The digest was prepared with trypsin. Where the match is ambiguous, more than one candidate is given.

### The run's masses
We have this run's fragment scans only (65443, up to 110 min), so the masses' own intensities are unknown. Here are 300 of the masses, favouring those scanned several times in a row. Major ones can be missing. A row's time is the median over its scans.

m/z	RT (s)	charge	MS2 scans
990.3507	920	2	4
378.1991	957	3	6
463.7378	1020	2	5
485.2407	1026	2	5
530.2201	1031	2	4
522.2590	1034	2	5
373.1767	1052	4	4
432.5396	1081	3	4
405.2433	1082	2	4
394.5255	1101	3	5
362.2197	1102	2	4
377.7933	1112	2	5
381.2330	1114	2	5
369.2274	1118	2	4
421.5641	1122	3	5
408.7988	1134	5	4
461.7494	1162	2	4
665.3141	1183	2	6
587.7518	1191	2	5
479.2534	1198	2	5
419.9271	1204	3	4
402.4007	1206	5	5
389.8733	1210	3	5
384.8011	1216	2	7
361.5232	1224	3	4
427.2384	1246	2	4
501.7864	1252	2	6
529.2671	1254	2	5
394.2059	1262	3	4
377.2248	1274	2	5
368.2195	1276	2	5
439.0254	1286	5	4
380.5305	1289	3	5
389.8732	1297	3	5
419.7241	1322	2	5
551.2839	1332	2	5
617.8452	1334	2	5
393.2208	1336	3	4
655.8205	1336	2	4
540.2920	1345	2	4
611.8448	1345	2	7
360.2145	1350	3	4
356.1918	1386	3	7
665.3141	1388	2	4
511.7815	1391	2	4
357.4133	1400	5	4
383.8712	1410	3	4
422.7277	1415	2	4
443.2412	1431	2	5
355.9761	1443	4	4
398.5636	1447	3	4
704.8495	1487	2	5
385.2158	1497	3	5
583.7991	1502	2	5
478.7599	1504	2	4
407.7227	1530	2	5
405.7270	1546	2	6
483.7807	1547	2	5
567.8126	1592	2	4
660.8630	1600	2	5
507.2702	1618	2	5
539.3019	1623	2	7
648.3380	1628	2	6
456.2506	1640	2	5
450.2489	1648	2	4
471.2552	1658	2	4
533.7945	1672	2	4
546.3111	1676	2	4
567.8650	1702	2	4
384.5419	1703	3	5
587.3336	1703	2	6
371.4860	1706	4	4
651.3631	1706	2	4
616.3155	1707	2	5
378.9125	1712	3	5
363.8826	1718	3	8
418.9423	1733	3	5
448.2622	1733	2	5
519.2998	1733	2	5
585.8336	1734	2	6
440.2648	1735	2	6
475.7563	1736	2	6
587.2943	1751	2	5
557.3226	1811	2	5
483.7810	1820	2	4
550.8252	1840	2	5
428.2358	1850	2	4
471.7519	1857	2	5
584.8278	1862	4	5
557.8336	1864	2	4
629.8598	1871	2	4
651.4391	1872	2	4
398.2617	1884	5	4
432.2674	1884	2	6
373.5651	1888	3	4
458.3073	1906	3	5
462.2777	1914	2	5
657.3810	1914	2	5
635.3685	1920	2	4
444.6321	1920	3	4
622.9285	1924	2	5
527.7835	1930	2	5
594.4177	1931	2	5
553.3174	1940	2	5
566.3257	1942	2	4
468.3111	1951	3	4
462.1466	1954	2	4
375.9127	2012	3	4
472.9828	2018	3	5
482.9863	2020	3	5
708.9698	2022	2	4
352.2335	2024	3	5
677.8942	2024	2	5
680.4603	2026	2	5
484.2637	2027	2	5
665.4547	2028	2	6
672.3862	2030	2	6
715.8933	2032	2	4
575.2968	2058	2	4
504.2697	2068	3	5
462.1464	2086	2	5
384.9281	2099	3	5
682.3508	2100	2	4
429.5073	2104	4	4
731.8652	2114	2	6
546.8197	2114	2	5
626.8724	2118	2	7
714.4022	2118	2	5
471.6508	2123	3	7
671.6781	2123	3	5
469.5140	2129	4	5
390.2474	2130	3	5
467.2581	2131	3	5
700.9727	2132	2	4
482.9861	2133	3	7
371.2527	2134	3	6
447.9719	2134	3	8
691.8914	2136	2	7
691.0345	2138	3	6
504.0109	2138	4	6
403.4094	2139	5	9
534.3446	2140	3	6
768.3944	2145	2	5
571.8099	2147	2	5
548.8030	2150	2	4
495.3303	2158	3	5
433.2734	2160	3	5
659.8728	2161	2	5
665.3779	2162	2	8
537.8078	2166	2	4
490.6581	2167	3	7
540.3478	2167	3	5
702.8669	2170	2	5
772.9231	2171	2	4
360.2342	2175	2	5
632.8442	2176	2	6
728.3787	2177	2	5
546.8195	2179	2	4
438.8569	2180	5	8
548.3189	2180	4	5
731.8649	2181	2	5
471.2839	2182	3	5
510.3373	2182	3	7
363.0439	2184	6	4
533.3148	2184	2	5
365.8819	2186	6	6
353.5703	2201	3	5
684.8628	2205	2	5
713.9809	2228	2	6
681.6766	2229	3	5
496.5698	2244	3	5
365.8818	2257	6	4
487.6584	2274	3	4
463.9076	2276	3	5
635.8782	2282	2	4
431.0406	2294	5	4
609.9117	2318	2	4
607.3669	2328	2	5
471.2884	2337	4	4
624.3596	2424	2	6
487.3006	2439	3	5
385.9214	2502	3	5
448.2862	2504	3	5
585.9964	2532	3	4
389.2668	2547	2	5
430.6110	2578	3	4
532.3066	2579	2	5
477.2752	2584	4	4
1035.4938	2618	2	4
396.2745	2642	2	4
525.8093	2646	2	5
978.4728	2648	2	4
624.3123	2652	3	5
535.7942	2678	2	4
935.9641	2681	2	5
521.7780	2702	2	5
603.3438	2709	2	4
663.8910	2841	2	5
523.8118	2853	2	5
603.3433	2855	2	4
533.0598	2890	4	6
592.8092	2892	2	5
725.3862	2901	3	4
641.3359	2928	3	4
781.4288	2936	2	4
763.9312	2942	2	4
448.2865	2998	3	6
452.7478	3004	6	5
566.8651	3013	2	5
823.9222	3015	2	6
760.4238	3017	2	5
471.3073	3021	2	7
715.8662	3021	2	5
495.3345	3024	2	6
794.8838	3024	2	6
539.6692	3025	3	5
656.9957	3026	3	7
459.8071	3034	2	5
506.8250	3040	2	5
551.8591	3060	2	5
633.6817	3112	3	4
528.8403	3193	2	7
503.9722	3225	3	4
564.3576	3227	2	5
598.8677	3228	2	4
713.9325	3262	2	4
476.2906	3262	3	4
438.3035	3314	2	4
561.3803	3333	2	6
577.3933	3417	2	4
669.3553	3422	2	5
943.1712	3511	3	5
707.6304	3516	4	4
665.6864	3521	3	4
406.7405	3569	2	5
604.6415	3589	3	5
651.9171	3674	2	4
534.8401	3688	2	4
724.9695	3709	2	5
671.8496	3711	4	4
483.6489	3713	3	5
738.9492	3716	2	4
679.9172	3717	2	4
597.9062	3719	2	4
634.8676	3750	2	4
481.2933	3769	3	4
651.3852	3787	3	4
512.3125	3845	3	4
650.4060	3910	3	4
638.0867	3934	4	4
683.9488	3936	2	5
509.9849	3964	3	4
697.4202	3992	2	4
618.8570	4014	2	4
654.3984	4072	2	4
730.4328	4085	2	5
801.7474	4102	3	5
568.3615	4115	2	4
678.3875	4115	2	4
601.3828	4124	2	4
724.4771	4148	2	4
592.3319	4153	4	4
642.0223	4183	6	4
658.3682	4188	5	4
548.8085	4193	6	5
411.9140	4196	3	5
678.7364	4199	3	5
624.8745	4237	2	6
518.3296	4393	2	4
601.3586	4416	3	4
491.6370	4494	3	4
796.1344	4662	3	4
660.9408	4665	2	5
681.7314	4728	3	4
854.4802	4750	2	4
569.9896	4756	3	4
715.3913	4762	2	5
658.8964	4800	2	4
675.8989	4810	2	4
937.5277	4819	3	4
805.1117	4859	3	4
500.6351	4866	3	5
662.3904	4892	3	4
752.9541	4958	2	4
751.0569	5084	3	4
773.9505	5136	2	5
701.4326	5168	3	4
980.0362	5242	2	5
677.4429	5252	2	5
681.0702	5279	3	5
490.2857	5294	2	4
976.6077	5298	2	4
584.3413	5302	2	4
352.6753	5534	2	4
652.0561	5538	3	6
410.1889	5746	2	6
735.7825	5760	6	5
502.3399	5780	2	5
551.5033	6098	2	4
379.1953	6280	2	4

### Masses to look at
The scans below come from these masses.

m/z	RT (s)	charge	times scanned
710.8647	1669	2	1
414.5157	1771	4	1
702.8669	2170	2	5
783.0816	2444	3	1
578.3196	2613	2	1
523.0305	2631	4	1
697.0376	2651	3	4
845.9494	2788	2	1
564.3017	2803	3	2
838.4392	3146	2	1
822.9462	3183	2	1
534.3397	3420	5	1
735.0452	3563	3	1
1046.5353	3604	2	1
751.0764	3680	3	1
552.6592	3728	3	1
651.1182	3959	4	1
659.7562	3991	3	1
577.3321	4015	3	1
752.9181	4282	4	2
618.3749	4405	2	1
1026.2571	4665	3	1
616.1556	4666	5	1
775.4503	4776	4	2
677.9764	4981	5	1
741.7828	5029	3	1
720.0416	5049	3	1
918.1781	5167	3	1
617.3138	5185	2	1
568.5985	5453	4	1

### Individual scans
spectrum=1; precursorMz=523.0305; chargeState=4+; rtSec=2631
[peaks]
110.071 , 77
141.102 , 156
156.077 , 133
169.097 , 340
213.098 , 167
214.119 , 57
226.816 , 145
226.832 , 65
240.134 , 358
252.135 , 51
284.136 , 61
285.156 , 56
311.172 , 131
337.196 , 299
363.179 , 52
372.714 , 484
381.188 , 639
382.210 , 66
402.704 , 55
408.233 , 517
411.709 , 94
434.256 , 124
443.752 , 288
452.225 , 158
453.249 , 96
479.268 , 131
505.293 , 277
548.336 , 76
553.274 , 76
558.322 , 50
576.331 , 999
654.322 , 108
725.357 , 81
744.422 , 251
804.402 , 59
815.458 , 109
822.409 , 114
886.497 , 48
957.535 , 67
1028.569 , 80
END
Sequence: [TMTpro]-EAAPAAAAAPAAPATTAPAGH (0.99)
Annotation: 156.077 y1+, 213.098 y2+, 284.136 y3+, 381.188 y4+, 452.225 y5+, 553.274 y6+, 654.322 y7+, 725.357 y8+, 363.179 y8++, 822.409 y9+, 411.709 y9++, 434.256 b1+, 505.293 b2+, 576.331 b3+, 744.422 b5+, 815.458 b6+, 886.497 b7+, 957.535 b8+, 1028.569 b9+, 804.402 y9-H2O+, 402.704 y9-H2O++, 558.322 b3-H2O+, 548.336 a3+, 141.102 int(AP-CO), 169.097 int(AP), 214.119 int(AAA), 240.134 int(AAP), 285.156 int(AAAA), 311.172 int(AAPA), 382.210 int(PAAAA), 453.249 int(PAAAAA), 110.071 imm H

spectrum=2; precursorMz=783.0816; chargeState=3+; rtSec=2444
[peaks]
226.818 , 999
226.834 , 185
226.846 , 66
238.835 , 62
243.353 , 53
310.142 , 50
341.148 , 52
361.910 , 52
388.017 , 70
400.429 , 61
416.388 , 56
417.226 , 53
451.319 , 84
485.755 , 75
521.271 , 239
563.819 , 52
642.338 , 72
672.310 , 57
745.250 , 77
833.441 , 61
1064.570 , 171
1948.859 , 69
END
Sequence: [TMTpro]-RQEDHAIEPGAQEMK[TMTpro] (0.90)
Annotation: 451.319 y1+, 1064.570 y7+, 833.441 b4+, 417.226 b4++, 485.755 b5++, 521.271 b6++, 642.338 b8++

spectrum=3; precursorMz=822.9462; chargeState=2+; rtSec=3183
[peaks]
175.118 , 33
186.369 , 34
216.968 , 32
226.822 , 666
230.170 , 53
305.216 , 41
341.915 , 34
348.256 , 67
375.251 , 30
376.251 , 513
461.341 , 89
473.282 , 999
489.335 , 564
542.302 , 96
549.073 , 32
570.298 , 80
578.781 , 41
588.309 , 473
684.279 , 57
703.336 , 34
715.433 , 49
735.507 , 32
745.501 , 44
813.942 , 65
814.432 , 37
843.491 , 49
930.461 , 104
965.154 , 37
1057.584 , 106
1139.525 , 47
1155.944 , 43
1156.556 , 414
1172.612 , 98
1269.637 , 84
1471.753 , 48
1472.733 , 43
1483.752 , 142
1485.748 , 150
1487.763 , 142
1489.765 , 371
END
Sequence: [TMTpro]-AIPEGAVDN[Deamidated]GQLR (0.99)
Annotation: 175.118 y1+, 473.282 y4+, 588.309 y5+, 703.336 y6+, 930.461 y9+, 1156.556 y11+, 578.781 y11++, 1269.637 y12+, 376.251 b1+, 489.335 b2+, 715.433 b4+, 843.491 b6+, 1057.584 b8+, 1172.612 b9+, 1139.525 y11-NH3+, 348.256 a1+, 461.341 a2+, 813.942 precursor-H2O++, 814.432 precursor-NH3++, 305.216 cleaved tag

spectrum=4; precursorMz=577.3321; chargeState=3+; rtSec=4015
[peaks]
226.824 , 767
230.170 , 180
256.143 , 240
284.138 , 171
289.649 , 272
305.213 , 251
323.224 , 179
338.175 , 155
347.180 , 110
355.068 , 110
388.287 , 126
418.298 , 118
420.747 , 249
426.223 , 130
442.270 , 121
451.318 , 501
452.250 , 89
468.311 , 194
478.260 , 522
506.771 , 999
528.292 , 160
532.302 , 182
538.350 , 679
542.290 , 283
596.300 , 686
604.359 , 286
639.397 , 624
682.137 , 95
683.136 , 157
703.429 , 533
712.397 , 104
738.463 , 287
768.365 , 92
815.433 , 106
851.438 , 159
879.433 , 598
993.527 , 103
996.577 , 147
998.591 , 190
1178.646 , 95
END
Sequence: [TMTpro]-M[Oxidation]GSPWIVTSK[TMTpro] (0.99)
Annotation: 451.318 y1+, 538.350 y2+, 639.397 y3+, 738.463 y4+, 452.250 b1+, 596.300 b3+, 879.433 b5+, 532.302 b3-CH4SO+, 815.433 b5-CH4SO+, 851.438 a5+, 305.213 cleaved tag

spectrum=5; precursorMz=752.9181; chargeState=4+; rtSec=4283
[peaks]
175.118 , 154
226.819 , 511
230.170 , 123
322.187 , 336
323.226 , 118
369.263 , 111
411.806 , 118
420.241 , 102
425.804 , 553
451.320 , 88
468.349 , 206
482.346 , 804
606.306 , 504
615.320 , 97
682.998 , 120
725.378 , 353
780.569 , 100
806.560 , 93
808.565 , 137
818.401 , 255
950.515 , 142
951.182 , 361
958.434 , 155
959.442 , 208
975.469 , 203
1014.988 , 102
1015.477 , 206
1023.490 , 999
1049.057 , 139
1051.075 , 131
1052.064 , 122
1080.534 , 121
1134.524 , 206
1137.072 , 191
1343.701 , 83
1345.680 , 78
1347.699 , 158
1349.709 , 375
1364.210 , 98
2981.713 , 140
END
Sequence: [TMTpro]-K[TMTpro]LIPPSQ[Deamidated]TFPRPAPMSEAEFR (0.85)
Annotation: 175.118 y1+, 322.187 y2+, 1134.524 y10+, 818.401 y14++, 1023.490 y18++, 369.263 b1++, 425.804 b2++, 482.346 b3++

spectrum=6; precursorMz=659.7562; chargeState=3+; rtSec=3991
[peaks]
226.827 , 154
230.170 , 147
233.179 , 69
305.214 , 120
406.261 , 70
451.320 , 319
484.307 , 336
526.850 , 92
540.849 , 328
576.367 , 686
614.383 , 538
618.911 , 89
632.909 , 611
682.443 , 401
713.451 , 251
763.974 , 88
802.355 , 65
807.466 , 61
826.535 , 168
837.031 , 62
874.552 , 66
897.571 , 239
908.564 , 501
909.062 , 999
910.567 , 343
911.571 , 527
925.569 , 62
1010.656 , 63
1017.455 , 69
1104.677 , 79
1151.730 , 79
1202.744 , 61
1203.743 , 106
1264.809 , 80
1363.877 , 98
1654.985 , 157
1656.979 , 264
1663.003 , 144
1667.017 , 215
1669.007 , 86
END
Sequence: [TMTpro]-TK[TMTpro]EIALVYK[TMTpro] (0.99)
Annotation: 451.320 y1+, 614.383 y2+, 713.451 y3+, 826.535 y4+, 897.571 y5+, 1010.656 y6+, 406.261 b1+, 484.307 b3++, 540.849 b4++, 1151.730 b5+, 576.367 b5++, 1264.809 b6+, 632.909 b6++, 1363.877 b7+, 682.443 b7++, 763.974 b8++, 305.214 cleaved tag

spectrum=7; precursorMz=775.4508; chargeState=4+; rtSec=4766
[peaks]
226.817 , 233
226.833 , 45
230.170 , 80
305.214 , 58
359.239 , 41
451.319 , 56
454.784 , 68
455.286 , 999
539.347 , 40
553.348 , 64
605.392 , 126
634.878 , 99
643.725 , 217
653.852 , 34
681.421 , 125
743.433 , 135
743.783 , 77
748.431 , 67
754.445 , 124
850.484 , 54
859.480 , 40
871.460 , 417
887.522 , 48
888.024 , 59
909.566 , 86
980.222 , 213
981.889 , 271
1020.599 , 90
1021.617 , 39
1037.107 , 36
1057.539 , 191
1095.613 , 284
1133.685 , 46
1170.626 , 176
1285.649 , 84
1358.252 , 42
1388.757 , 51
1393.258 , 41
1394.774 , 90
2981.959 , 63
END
Sequence: [TMTpro]-K[TMTpro]GDPVYLK[TMTpro]DIWPSAQEIAR (0.99)
Annotation: 359.239 y3+, 871.460 y8+, 1057.539 y9+, 1170.626 y10+, 1285.649 y11+, 859.480 y12++, 1095.613 y16++, 909.566 b3+, 455.286 b3++, 553.348 b5++, 634.878 b6++, 643.725 b9+++, 1021.617 b10++, 681.421 b10+++, 850.484 y12-H2O++, 1020.599 int(PVYLK[TMTpro]D), 305.214 cleaved tag

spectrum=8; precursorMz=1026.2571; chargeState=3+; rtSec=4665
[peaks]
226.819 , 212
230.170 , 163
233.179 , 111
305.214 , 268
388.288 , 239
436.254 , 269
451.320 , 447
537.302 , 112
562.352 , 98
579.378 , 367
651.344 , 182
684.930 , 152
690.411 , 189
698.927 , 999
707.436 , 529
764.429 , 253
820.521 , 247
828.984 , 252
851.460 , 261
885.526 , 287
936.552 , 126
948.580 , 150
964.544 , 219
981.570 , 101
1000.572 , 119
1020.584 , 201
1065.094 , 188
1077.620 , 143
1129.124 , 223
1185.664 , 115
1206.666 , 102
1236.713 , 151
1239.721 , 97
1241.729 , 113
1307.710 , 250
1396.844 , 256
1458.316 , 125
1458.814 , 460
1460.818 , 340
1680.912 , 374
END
Sequence: [TMTpro]-MTNLSLK[TMTpro]PYLTEEQIQQK[TMTpro] (0.50) / [TMTpro]-MTNLSLK[TMTpro]PYITEEQIQQK[TMTpro] (0.50)
The I/L forms fit the peaks equally well.
Annotation for the first candidate: 451.320 y1+, 579.378 y2+, 707.436 y3+, 820.521 y4+, 948.580 y5+, 1077.620 y6+, 1206.666 y7+, 1307.710 y8+, 1680.912 y11+, 436.254 b1+, 537.302 b2+, 651.344 b3+, 764.429 b4+, 851.460 b5+, 964.544 b6+, 1396.844 b7+, 698.927 b7++, 828.984 b9++, 885.526 b10++, 1000.572 b12++, 1065.094 b13++, 1129.124 b14++, 1185.664 b15++, 562.352 y2-NH3+, 690.411 y3-NH3+, 936.552 a6+, 1020.584 precursor-NH3+++, 305.214 cleaved tag

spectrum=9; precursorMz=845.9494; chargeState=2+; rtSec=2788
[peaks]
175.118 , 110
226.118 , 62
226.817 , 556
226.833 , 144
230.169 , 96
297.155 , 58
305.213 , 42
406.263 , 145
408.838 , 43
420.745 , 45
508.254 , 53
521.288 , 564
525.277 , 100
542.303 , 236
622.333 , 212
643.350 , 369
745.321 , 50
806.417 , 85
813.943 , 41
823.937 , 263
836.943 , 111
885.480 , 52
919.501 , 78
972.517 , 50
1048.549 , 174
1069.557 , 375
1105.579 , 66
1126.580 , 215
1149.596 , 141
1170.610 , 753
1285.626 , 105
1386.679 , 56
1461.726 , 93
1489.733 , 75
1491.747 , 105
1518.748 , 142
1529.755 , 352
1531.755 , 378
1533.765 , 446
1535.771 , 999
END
Sequence: [TMTpro]-TDTPSLETPQAAR (0.99)
Annotation: 175.118 y1+, 542.303 y5+, 643.350 y6+, 885.480 y8+, 972.517 y9+, 1069.557 y10+, 1170.610 y11+, 1285.626 y12+, 406.263 b1+, 521.288 b2+, 622.333 b3+, 806.417 b5+, 919.501 b6+, 1048.549 b7+, 1149.596 b8+, 525.277 y5-NH3+, 836.943 precursor-H2O++, 226.118 int(PQ), 297.155 int(PQA), 305.213 cleaved tag

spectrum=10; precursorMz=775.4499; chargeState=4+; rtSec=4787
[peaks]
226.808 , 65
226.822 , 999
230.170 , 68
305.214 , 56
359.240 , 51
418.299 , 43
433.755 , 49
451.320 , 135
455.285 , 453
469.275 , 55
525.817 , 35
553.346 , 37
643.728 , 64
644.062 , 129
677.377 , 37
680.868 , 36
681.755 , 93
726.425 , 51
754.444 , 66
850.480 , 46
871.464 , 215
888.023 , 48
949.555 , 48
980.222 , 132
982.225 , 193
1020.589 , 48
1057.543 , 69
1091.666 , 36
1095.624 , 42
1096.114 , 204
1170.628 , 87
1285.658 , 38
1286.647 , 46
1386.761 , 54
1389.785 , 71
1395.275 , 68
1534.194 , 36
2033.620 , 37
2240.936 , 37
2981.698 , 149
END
Same precursor as scan 7 and at about the same time. The peaks in common include that scan's b5++, b9+++, y3+, y8+, y9+, y10+, y11+ and y16++.
Sequence: [TMTpro]-K[TMTpro]GDPVYLK[TMTpro]DIWPSAQEIAR (0.90)
Annotation: 359.240 y3+, 871.464 y8+, 1057.543 y9+, 1170.628 y10+, 1285.658 y11+, 1095.624 y16++, 455.285 b3++, 553.346 b5++, 643.728 b9+++, 850.480 y12-H2O++, 305.214 cleaved tag, 644.062 b9+++ 13C

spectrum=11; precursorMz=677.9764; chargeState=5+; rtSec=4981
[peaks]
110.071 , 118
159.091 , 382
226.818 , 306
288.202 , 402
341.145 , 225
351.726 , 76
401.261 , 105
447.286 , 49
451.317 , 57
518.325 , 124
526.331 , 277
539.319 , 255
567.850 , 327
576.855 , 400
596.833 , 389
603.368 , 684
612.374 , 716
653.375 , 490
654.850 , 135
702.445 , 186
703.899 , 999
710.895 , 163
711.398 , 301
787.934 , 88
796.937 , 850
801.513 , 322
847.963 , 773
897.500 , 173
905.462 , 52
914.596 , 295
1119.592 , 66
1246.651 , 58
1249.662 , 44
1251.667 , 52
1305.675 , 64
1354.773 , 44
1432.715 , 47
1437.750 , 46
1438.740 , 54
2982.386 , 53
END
Sequence: [TMTpro]-AAAIAVIHTAMPAGDVWTIDQNK[TMTpro]DLR (0.99)
Annotation: 288.202 y2+, 539.319 y6++, 596.833 y7++, 653.375 y8++, 703.899 y9++, 796.937 y10++, 447.286 b2+, 518.325 b3+, 702.445 b5+, 801.513 b6+, 914.596 b7+, 526.331 b8++, 576.855 b9++, 612.374 b10++, 1354.773 b11+, 847.963 b15++, 897.500 b16++, 787.934 y10-H2O++, 567.850 b9-H2O++, 603.368 b10-H2O++, 341.145 int(PAGD), 110.071 imm H, 159.091 imm W

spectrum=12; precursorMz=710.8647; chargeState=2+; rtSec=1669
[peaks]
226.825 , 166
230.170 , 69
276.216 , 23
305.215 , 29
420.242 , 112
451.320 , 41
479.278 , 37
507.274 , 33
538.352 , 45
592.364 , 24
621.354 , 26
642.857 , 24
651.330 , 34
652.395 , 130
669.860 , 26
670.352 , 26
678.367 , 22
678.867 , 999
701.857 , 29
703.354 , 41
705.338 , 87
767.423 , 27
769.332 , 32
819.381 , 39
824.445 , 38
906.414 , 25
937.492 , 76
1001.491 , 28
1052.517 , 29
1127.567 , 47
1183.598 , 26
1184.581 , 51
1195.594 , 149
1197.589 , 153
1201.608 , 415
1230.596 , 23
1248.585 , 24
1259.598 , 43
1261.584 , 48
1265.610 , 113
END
Sequence: [TMTpro]-DSM[Oxidation]DNSK[TMTpro] (0.99)
Annotation: 451.320 y1+, 538.352 y2+, 652.395 y3+, 767.423 y4+, 1001.491 y6+, 420.242 b1+, 507.274 b2+, 769.332 b4+, 937.492 y6-CH4SO+, 705.338 b4-CH4SO+, 819.381 b5-CH4SO+, 906.414 b6-CH4SO+, 479.278 a2+, 678.867 precursor-CH4SO++, 701.857 precursor-H2O++, 305.215 cleaved tag

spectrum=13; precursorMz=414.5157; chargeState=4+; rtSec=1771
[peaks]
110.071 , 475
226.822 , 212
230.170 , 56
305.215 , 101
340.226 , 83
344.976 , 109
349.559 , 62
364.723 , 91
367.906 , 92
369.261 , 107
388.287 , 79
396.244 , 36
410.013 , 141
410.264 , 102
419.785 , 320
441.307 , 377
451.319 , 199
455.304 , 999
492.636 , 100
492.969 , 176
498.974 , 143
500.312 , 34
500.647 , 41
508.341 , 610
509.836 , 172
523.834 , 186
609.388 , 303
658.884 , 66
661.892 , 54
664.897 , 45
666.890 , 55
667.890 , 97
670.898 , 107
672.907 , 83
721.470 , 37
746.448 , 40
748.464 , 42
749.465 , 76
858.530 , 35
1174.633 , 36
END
Sequence: [TMTpro]-K[TMTpro]TAHTGK[TMTpro] (0.99)
Annotation: 451.319 y1+, 508.341 y2+, 609.388 y3+, 746.448 y4+, 369.261 b1++, 419.785 b2++, 455.304 b3++, 523.834 b4++, 349.559 b4+++, 364.723 y4-H2O++, 410.013 precursor-H2O++++, 110.071 imm H, 305.215 cleaved tag, 410.264 precursor-H2O++++ 13C

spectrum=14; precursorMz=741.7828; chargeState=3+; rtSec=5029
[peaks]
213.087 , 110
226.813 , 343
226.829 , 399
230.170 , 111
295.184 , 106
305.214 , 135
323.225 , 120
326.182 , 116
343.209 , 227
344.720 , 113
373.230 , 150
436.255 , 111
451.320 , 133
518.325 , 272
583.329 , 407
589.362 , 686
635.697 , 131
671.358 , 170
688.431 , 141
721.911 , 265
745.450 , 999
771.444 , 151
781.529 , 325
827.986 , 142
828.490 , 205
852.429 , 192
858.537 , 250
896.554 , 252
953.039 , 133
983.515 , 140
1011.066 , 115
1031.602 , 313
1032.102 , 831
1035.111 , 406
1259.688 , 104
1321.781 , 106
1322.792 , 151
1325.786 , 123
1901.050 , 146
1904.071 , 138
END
Sequence: [TMTpro]-GK[TMTpro]GLTFDDVLIIPAR (0.90)
Annotation: 343.209 y3+, 781.529 y7+, 896.554 y8+, 1259.688 y11+, 721.911 b8++, 771.444 b9++, 827.986 b10++, 326.182 y3-NH3+, 305.214 cleaved tag, 828.490 b10++ 13C

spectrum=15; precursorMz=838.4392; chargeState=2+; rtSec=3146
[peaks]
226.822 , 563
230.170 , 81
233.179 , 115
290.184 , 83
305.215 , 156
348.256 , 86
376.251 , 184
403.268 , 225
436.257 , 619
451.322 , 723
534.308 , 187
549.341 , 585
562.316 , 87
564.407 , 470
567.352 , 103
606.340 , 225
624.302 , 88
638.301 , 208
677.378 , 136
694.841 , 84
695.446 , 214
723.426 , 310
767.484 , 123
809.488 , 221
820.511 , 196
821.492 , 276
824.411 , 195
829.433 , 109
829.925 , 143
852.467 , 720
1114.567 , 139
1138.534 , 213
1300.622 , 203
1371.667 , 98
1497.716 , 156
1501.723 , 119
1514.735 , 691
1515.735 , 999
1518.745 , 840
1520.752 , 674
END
Sequence: [TMTpro]-AGEFDEGQHILR (0.99)
Annotation: 723.426 y6+, 852.467 y7+, 1114.567 y9+, 1300.622 y11+, 376.251 b1+, 562.316 b3+, 824.411 b5+, 1138.534 b8+, 638.301 b9++, 694.841 b10++, 348.256 a1+, 829.433 precursor-H2O++, 829.925 precursor-NH3++, 305.215 cleaved tag

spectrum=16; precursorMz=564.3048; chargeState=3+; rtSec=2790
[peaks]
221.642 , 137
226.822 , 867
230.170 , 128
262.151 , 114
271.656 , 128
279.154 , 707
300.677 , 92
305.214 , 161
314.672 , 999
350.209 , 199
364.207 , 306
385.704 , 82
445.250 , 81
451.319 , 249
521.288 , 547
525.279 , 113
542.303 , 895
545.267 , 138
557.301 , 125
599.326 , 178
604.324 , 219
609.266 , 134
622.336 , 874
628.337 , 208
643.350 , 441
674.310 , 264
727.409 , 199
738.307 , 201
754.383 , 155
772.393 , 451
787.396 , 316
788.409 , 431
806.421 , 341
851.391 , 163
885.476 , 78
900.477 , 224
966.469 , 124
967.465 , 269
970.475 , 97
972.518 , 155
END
Same neutral mass as scan 9, in a different charge state and at about the same time. Recurring here: scan 9's b2+, b3+, b5+, y5+, y6+, y8+ and y9+.
Sequence: [TMTpro]-TDTPSLETPQAAR (0.99)
Annotation: 445.250 y4+, 542.303 y5+, 271.656 y5++, 643.350 y6+, 772.393 y7+, 885.476 y8+, 972.518 y9+, 521.288 b2+, 622.336 b3+, 806.421 b5+, 525.279 y5-NH3+, 754.383 y7-H2O+, 604.324 b3-H2O+, 788.409 b5-H2O+, 305.214 cleaved tag

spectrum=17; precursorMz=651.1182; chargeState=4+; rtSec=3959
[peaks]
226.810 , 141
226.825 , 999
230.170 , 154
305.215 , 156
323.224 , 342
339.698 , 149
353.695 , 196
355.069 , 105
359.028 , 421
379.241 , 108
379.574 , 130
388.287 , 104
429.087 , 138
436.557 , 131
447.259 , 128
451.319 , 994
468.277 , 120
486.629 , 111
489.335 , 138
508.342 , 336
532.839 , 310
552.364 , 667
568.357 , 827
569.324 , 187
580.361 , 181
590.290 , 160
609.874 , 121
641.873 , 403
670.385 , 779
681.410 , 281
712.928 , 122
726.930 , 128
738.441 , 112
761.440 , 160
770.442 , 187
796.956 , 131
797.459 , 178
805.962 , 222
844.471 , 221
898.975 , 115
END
Sequence: [TMTpro]-VK[TMTpro]GGNAM[Oxidation]GLSAFYETK[TMTpro] (0.99)
Annotation: 451.319 y1+, 552.364 y2+, 681.410 y3+, 844.471 y4+, 532.839 b5++, 568.357 b6++, 641.873 b7++, 670.385 b8++, 726.930 b9++, 770.442 b10++, 805.962 b11++, 761.440 b10-H2O++, 796.956 b11-H2O++, 305.215 cleaved tag, 797.459 b11-H2O++ 13C

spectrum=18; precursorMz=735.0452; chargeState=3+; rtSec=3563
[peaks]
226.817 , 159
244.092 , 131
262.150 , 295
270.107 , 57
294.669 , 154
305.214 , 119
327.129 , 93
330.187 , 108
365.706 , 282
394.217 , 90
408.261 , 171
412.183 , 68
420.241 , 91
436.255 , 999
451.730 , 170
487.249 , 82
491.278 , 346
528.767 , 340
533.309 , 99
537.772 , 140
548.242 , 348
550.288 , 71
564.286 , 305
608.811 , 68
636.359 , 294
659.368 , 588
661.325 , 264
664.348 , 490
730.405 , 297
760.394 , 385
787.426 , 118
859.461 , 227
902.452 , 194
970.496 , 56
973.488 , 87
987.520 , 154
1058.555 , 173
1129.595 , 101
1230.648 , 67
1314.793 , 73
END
Sequence: [TMTpro]-DAPAAGDATAAQVVLGNDSR (0.99)
Annotation: 262.150 y2+, 548.242 y5+, 661.325 y6+, 760.394 y7+, 859.461 y8+, 987.520 y9+, 1058.555 y10+, 1129.595 y11+, 1230.648 y12+, 420.241 b1+, 491.278 b2+, 659.368 b4+, 730.405 b5+, 787.426 b6+, 902.452 b7+, 973.488 b8+, 970.496 y9-NH3+, 244.092 int(AGD), 412.183 int(PAAGD), 305.214 cleaved tag

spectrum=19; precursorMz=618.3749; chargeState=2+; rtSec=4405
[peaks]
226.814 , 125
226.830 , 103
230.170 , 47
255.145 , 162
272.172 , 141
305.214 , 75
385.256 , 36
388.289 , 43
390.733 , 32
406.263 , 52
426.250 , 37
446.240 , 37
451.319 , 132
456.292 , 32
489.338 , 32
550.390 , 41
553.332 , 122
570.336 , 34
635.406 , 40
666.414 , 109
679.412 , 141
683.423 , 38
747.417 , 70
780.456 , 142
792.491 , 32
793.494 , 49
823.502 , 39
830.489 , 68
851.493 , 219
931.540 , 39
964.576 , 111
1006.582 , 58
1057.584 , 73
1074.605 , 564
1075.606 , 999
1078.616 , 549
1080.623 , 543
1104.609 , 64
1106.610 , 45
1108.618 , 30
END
Sequence: [TMTpro]-TFLNALPR (0.99)
Annotation: 272.172 y2+, 385.256 y3+, 456.292 y4+, 570.336 y5+, 683.423 y6+, 830.489 y7+, 406.263 b1+, 553.332 b2+, 666.414 b3+, 780.456 b4+, 851.493 b5+, 964.576 b6+, 255.145 y2-NH3+, 823.502 a5+, 446.240 int(FLNA), 305.214 cleaved tag

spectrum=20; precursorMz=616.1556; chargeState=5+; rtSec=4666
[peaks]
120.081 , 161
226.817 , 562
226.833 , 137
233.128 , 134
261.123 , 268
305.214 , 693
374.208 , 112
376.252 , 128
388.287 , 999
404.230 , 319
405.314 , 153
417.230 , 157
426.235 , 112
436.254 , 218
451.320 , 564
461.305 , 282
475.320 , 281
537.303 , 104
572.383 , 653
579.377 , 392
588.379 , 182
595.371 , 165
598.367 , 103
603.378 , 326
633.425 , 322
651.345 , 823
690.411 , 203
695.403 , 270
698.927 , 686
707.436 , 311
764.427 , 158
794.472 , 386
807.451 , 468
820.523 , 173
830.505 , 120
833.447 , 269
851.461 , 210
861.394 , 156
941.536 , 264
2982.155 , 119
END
Sequence: [TMTpro]-MTNLSLK[TMTpro]PYLTEEQIQQK[TMTpro] (0.50) / [TMTpro]-MTNLSLK[TMTpro]PYITEEQIQQK[TMTpro] (0.50)
The I/L forms fit the peaks equally well.
Annotation for the first candidate: 451.320 y1+, 579.377 y2+, 707.436 y3+, 820.523 y4+, 436.254 b1+, 537.303 b2+, 651.345 b3+, 764.427 b4+, 851.461 b5+, 698.927 b7++, 690.411 y3-NH3+, 833.447 b5-H2O+, 374.208 int(PYL), 633.425 int(SLK[TMTpro]), 305.214 cleaved tag

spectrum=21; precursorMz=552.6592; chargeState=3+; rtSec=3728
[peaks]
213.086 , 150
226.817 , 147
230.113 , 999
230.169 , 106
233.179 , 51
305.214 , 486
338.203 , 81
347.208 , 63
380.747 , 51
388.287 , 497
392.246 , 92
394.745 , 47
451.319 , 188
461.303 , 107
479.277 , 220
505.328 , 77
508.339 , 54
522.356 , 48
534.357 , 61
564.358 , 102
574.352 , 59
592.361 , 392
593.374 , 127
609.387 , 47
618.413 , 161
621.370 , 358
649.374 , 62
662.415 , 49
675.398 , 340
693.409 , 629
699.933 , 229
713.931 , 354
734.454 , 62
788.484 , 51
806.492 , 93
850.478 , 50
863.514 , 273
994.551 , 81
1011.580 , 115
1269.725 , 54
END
Sequence: [TMTpro]-SSLTIGMK[TMTpro]PN (0.99)
Annotation: 230.113 y2+, 662.415 y3+, 850.478 y5+, 392.246 b1+, 479.277 b2+, 592.361 b3+, 693.409 b4+, 806.492 b5+, 863.514 b6+, 994.551 b7+, 713.931 b8++, 213.086 y2-NH3+, 574.352 b3-H2O+, 675.398 b4-H2O+, 788.484 b5-H2O+, 621.370 int(GMK[TMTpro]), 734.454 int(IGMK[TMTpro]), 305.214 cleaved tag

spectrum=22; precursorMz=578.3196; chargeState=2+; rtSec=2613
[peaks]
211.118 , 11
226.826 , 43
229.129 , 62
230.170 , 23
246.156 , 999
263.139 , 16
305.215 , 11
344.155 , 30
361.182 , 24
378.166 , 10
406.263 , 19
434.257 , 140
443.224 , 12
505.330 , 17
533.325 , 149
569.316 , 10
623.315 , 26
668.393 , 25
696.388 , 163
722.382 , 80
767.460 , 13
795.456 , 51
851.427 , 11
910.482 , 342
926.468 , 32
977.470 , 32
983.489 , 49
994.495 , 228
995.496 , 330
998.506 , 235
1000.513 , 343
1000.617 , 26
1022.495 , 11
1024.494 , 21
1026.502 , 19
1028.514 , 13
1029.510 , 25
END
Sequence: [TMTpro]-EVYVDAR (0.98)
Annotation: 246.156 y2+, 361.182 y3+, 623.315 y5+, 722.382 y6+, 434.257 b1+, 533.325 b2+, 696.388 b3+, 795.456 b4+, 910.482 b5+, 229.129 y2-NH3+, 344.155 y3-NH3+, 443.224 y4-NH3+, 406.263 a1+, 505.330 a2+, 668.393 a3+, 767.460 a4+, 569.316 precursor-H2O++, 263.139 int(VY), 378.166 int(YVD), 305.215 cleaved tag

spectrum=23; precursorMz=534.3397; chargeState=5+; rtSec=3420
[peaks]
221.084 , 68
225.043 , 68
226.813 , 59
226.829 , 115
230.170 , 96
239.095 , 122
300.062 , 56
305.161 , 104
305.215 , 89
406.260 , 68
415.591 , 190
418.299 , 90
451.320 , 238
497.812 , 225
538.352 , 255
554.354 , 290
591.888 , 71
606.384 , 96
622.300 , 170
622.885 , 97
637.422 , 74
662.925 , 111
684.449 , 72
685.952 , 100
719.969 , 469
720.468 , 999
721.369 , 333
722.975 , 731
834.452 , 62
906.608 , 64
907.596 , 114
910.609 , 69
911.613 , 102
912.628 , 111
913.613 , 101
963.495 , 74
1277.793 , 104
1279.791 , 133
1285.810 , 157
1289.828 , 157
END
Sequence: [TMTpro]-K[TMTpro]QEIHVLVDK[TMTpro]NK[TMTpro] (0.45) / [TMTpro]-K[TMTpro]QEIHVIVDK[TMTpro]NK[TMTpro] (0.30)
The I/L forms fit the peaks equally well.
Annotation for the first candidate: 451.320 y1+, 606.384 y5++, 662.925 y6++, 497.812 b3++, 554.354 b4++, 622.885 b5++, 415.591 b5+++, 305.215 cleaved tag

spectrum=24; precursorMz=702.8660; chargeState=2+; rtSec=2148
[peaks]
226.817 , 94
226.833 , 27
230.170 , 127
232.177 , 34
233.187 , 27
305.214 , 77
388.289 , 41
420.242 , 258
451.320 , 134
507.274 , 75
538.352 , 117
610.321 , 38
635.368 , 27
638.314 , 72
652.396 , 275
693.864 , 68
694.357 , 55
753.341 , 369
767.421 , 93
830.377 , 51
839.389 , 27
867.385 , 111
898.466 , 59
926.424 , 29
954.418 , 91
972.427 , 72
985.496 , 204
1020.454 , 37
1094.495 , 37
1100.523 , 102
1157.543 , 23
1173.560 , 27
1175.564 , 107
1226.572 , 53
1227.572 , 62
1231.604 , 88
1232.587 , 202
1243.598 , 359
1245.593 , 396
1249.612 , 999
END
Against scan 12, the neutral mass is about 16.00 Da lighter. The peaks in common include scan 12's b1+, b2+, y1+, y2+, y3+ and y4+. Moved by the same mass: scan 12's b4+ to 753.341, y6+ to 985.496.
Sequence: [TMTpro]-DSMDNSK[TMTpro] (0.99)
Annotation: 451.320 y1+, 538.352 y2+, 652.396 y3+, 767.421 y4+, 898.466 y5+, 985.496 y6+, 420.242 b1+, 507.274 b2+, 638.314 b3+, 753.341 b4+, 867.385 b5+, 954.418 b6+, 635.368 y3-NH3+, 610.321 a3+, 839.389 a5+, 926.424 a6+, 693.864 precursor-H2O++, 694.357 precursor-NH3++, 305.214 cleaved tag

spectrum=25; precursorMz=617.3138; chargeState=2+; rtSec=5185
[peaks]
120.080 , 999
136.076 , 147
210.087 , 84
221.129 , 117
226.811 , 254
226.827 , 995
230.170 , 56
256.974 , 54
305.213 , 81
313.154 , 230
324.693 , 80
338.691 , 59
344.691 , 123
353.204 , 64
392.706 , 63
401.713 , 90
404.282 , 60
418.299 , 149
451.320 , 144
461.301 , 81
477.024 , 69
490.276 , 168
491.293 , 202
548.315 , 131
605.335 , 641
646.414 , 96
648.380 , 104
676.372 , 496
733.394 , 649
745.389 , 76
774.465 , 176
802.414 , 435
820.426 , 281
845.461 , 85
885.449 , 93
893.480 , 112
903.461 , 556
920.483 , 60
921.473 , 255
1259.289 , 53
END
Sequence: [TMTpro]-WGGAGSTFF (0.99)
Annotation: 313.154 y2+, 491.293 b1+, 548.315 b2+, 605.335 b3+, 676.372 b4+, 733.394 b5+, 820.426 b6+, 921.473 b7+, 802.414 b6-H2O+, 903.461 b7-H2O+, 648.380 a4+, 893.480 a7+, 120.080 imm F, 305.213 cleaved tag

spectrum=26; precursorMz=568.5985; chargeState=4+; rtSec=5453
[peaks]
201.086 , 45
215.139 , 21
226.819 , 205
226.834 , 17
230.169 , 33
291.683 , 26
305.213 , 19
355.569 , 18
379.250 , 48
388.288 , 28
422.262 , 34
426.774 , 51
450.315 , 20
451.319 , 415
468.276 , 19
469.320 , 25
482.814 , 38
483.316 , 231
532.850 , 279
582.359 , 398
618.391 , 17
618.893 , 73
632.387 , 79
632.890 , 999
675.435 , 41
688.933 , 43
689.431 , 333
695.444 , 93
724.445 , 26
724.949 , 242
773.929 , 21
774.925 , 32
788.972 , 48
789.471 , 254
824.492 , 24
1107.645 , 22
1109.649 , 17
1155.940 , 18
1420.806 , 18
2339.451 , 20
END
Sequence: unassigned

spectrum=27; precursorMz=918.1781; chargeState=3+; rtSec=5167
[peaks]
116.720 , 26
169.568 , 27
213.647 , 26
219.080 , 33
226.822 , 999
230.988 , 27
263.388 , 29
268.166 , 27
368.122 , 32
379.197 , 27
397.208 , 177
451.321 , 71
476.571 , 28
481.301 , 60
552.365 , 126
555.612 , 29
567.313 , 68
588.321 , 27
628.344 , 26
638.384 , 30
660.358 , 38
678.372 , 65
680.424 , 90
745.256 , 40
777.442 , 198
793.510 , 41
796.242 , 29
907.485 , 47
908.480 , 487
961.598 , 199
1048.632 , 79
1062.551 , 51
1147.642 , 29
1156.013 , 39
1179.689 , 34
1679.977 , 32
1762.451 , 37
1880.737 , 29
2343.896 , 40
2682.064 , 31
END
Sequence: [TMTpro]-NGTTVMPGLELGVMSPALQTK[TMTpro] (0.99)
Annotation: 451.321 y1+, 552.365 y2+, 680.424 y3+, 793.510 y4+, 961.598 y6+, 481.301 y6++, 1048.632 y7+, 678.372 b4+, 777.442 b5+, 908.480 b6+, 1062.551 b8+, 660.358 b4-H2O+, 219.080 int(MS), 268.166 int(PGL), 397.208 int(PGLE), 567.313 int(PGLELG)

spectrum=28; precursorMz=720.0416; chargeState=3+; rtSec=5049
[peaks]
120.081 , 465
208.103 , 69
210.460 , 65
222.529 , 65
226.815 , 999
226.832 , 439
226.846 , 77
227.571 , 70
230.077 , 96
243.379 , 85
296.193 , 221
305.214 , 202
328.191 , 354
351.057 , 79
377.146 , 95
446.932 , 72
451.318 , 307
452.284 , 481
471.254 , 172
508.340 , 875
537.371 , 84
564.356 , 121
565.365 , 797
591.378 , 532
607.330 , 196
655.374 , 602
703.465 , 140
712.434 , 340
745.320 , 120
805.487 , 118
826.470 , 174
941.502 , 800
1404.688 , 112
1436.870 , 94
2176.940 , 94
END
Sequence: [TMTpro]-FIFNDFSDGGVM[Oxidation]GK[TMTpro] (0.99)
Annotation: 451.318 y1+, 508.340 y2+, 655.374 y3+, 328.191 y3++, 452.284 b1+, 565.365 b2+, 712.434 b3+, 826.470 b4+, 941.502 b5+, 591.378 y3-CH4SO+, 296.193 y3-CH4SO++, 537.371 a2+, 230.077 int(ND), 377.146 int(FND), 120.081 imm F, 305.214 cleaved tag

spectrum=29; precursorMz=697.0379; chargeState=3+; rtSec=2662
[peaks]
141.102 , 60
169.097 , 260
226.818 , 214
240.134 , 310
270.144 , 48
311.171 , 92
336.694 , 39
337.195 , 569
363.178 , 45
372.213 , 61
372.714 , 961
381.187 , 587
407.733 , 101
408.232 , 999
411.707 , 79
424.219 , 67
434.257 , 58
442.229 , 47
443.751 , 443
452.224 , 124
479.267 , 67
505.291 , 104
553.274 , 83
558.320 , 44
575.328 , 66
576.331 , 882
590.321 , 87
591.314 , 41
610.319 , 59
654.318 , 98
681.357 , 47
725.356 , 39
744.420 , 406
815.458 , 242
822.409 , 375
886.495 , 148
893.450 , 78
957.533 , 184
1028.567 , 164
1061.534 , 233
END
Same neutral mass as scan 1, at another charge. The peaks in common include scan 1's y4+, y5+, y6+, y7+, y8+, y8++, y9+ and y9++.
Sequence: [TMTpro]-EAAPAAAAAPAAPATTAPAGH (0.99)
Annotation: 381.187 y4+, 452.224 y5+, 553.274 y6+, 654.318 y7+, 725.356 y8+, 363.178 y8++, 822.409 y9+, 411.707 y9++, 893.450 y10+, 1061.534 y12+, 434.257 b1+, 505.291 b2+, 576.331 b3+, 744.420 b5+, 815.458 b6+, 886.495 b7+, 957.533 b8+, 1028.567 b9+, 558.320 b3-H2O+, 141.102 int(AP-CO), 169.097 int(AP), 240.134 int(AAP), 270.144 int(PAT), 311.171 int(AAPA), 442.229 int(PATTA)

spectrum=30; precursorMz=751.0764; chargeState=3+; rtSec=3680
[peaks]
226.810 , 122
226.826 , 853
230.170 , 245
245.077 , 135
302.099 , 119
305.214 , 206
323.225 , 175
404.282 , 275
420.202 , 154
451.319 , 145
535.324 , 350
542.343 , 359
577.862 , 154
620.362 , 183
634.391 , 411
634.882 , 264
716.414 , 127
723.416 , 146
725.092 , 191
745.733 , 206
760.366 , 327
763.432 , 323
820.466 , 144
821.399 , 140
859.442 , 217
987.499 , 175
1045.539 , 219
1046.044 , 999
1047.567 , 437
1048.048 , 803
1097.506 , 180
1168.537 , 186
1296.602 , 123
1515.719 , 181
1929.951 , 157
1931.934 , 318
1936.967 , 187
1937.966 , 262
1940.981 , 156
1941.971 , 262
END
Sequence: [TMTpro]-K[TMTpro]AFQANYSALEMNR (0.45) / [TMTpro]-K[TMTpro]AFQANYSAIEMNR (0.45)
The I/L forms fit the peaks equally well.
Annotation for the first candidate: 420.202 y3+, 1097.506 y9+, 1168.537 y10+, 1296.602 y11+, 542.343 b4++, 577.862 b5++, 634.882 b6++, 716.414 b7++, 305.214 cleaved tag
Apparently also in the isolation window: [TMTpro]-VMVEGEDEAQVTEFAHR, charge 3, m/z 751.04; its peaks: 535.324 b2+, 634.391 b3+, 763.432 b4+, 859.442 y7+, 987.499 y8+

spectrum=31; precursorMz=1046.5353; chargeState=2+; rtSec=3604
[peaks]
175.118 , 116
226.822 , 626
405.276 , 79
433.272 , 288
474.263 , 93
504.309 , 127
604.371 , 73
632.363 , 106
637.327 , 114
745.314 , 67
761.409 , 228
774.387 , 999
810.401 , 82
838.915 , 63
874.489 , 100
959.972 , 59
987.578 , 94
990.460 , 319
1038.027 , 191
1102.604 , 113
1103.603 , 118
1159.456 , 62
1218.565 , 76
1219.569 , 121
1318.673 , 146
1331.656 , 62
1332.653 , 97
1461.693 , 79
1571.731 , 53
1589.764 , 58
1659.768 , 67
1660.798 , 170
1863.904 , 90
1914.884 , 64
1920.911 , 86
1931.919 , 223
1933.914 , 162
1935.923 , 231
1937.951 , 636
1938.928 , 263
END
Sequence: [TMTpro]-QAQEILDTDHYGLER (0.99)
Annotation: 175.118 y1+, 474.263 y4+, 637.327 y5+, 774.387 y6+, 990.460 y8+, 1218.565 y10+, 1331.656 y11+, 1659.768 y14+, 433.272 b1+, 504.309 b2+, 632.363 b3+, 761.409 b4+, 874.489 b5+, 987.578 b6+, 1102.604 b7+, 1318.673 b9+, 1571.731 y13-NH3+, 405.276 a1+, 604.371 a3+, 1038.027 precursor-NH3++, 1103.603 b7+ 13C, 1332.653 y11+ 13C

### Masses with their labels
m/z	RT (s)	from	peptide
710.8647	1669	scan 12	[TMTpro]-DSM[Oxidation]DNSK[TMTpro]
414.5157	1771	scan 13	[TMTpro]-K[TMTpro]TAHTGK[TMTpro]
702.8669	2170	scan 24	[TMTpro]-DSMDNSK[TMTpro]
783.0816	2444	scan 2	[TMTpro]-RQEDHAIEPGAQEMK[TMTpro]
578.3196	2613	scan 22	[TMTpro]-EVYVDAR
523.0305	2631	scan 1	[TMTpro]-EAAPAAAAAPAAPATTAPAGH
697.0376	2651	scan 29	[TMTpro]-EAAPAAAAAPAAPATTAPAGH
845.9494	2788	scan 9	[TMTpro]-TDTPSLETPQAAR
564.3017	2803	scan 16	[TMTpro]-TDTPSLETPQAAR
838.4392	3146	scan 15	[TMTpro]-AGEFDEGQHILR
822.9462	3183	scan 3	[TMTpro]-AIPEGAVDN[Deamidated]GQLR
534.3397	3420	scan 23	[TMTpro]-K[TMTpro]QEIHVLVDK[TMTpro]NK[TMTpro] (only a guess)
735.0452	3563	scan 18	[TMTpro]-DAPAAGDATAAQVVLGNDSR
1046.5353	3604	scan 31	[TMTpro]-QAQEILDTDHYGLER
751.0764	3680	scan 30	[TMTpro]-K[TMTpro]AFQANYSALEMNR (I or L uncertain)
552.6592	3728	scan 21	[TMTpro]-SSLTIGMK[TMTpro]PN
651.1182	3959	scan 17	[TMTpro]-VK[TMTpro]GGNAM[Oxidation]GLSAFYETK[TMTpro]
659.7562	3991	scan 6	[TMTpro]-TK[TMTpro]EIALVYK[TMTpro]
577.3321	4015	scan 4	[TMTpro]-M[Oxidation]GSPWIVTSK[TMTpro]
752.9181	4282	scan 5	[TMTpro]-K[TMTpro]LIPPSQ[Deamidated]TFPRPAPMSEAEFR
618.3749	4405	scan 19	[TMTpro]-TFLNALPR
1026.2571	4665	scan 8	[TMTpro]-MTNLSLK[TMTpro]PYLTEEQIQQK[TMTpro] (I or L uncertain)
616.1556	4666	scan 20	[TMTpro]-MTNLSLK[TMTpro]PYLTEEQIQQK[TMTpro] (I or L uncertain)
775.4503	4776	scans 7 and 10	[TMTpro]-K[TMTpro]GDPVYLK[TMTpro]DIWPSAQEIAR
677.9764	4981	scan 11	[TMTpro]-AAAIAVIHTAMPAGDVWTIDQNK[TMTpro]DLR
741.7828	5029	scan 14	[TMTpro]-GK[TMTpro]GLTFDDVLIIPAR
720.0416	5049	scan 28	[TMTpro]-FIFNDFSDGGVM[Oxidation]GK[TMTpro]
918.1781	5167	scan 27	[TMTpro]-NGTTVMPGLELGVMSPALQTK[TMTpro]
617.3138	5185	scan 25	[TMTpro]-WGGAGSTFF
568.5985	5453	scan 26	unlabelled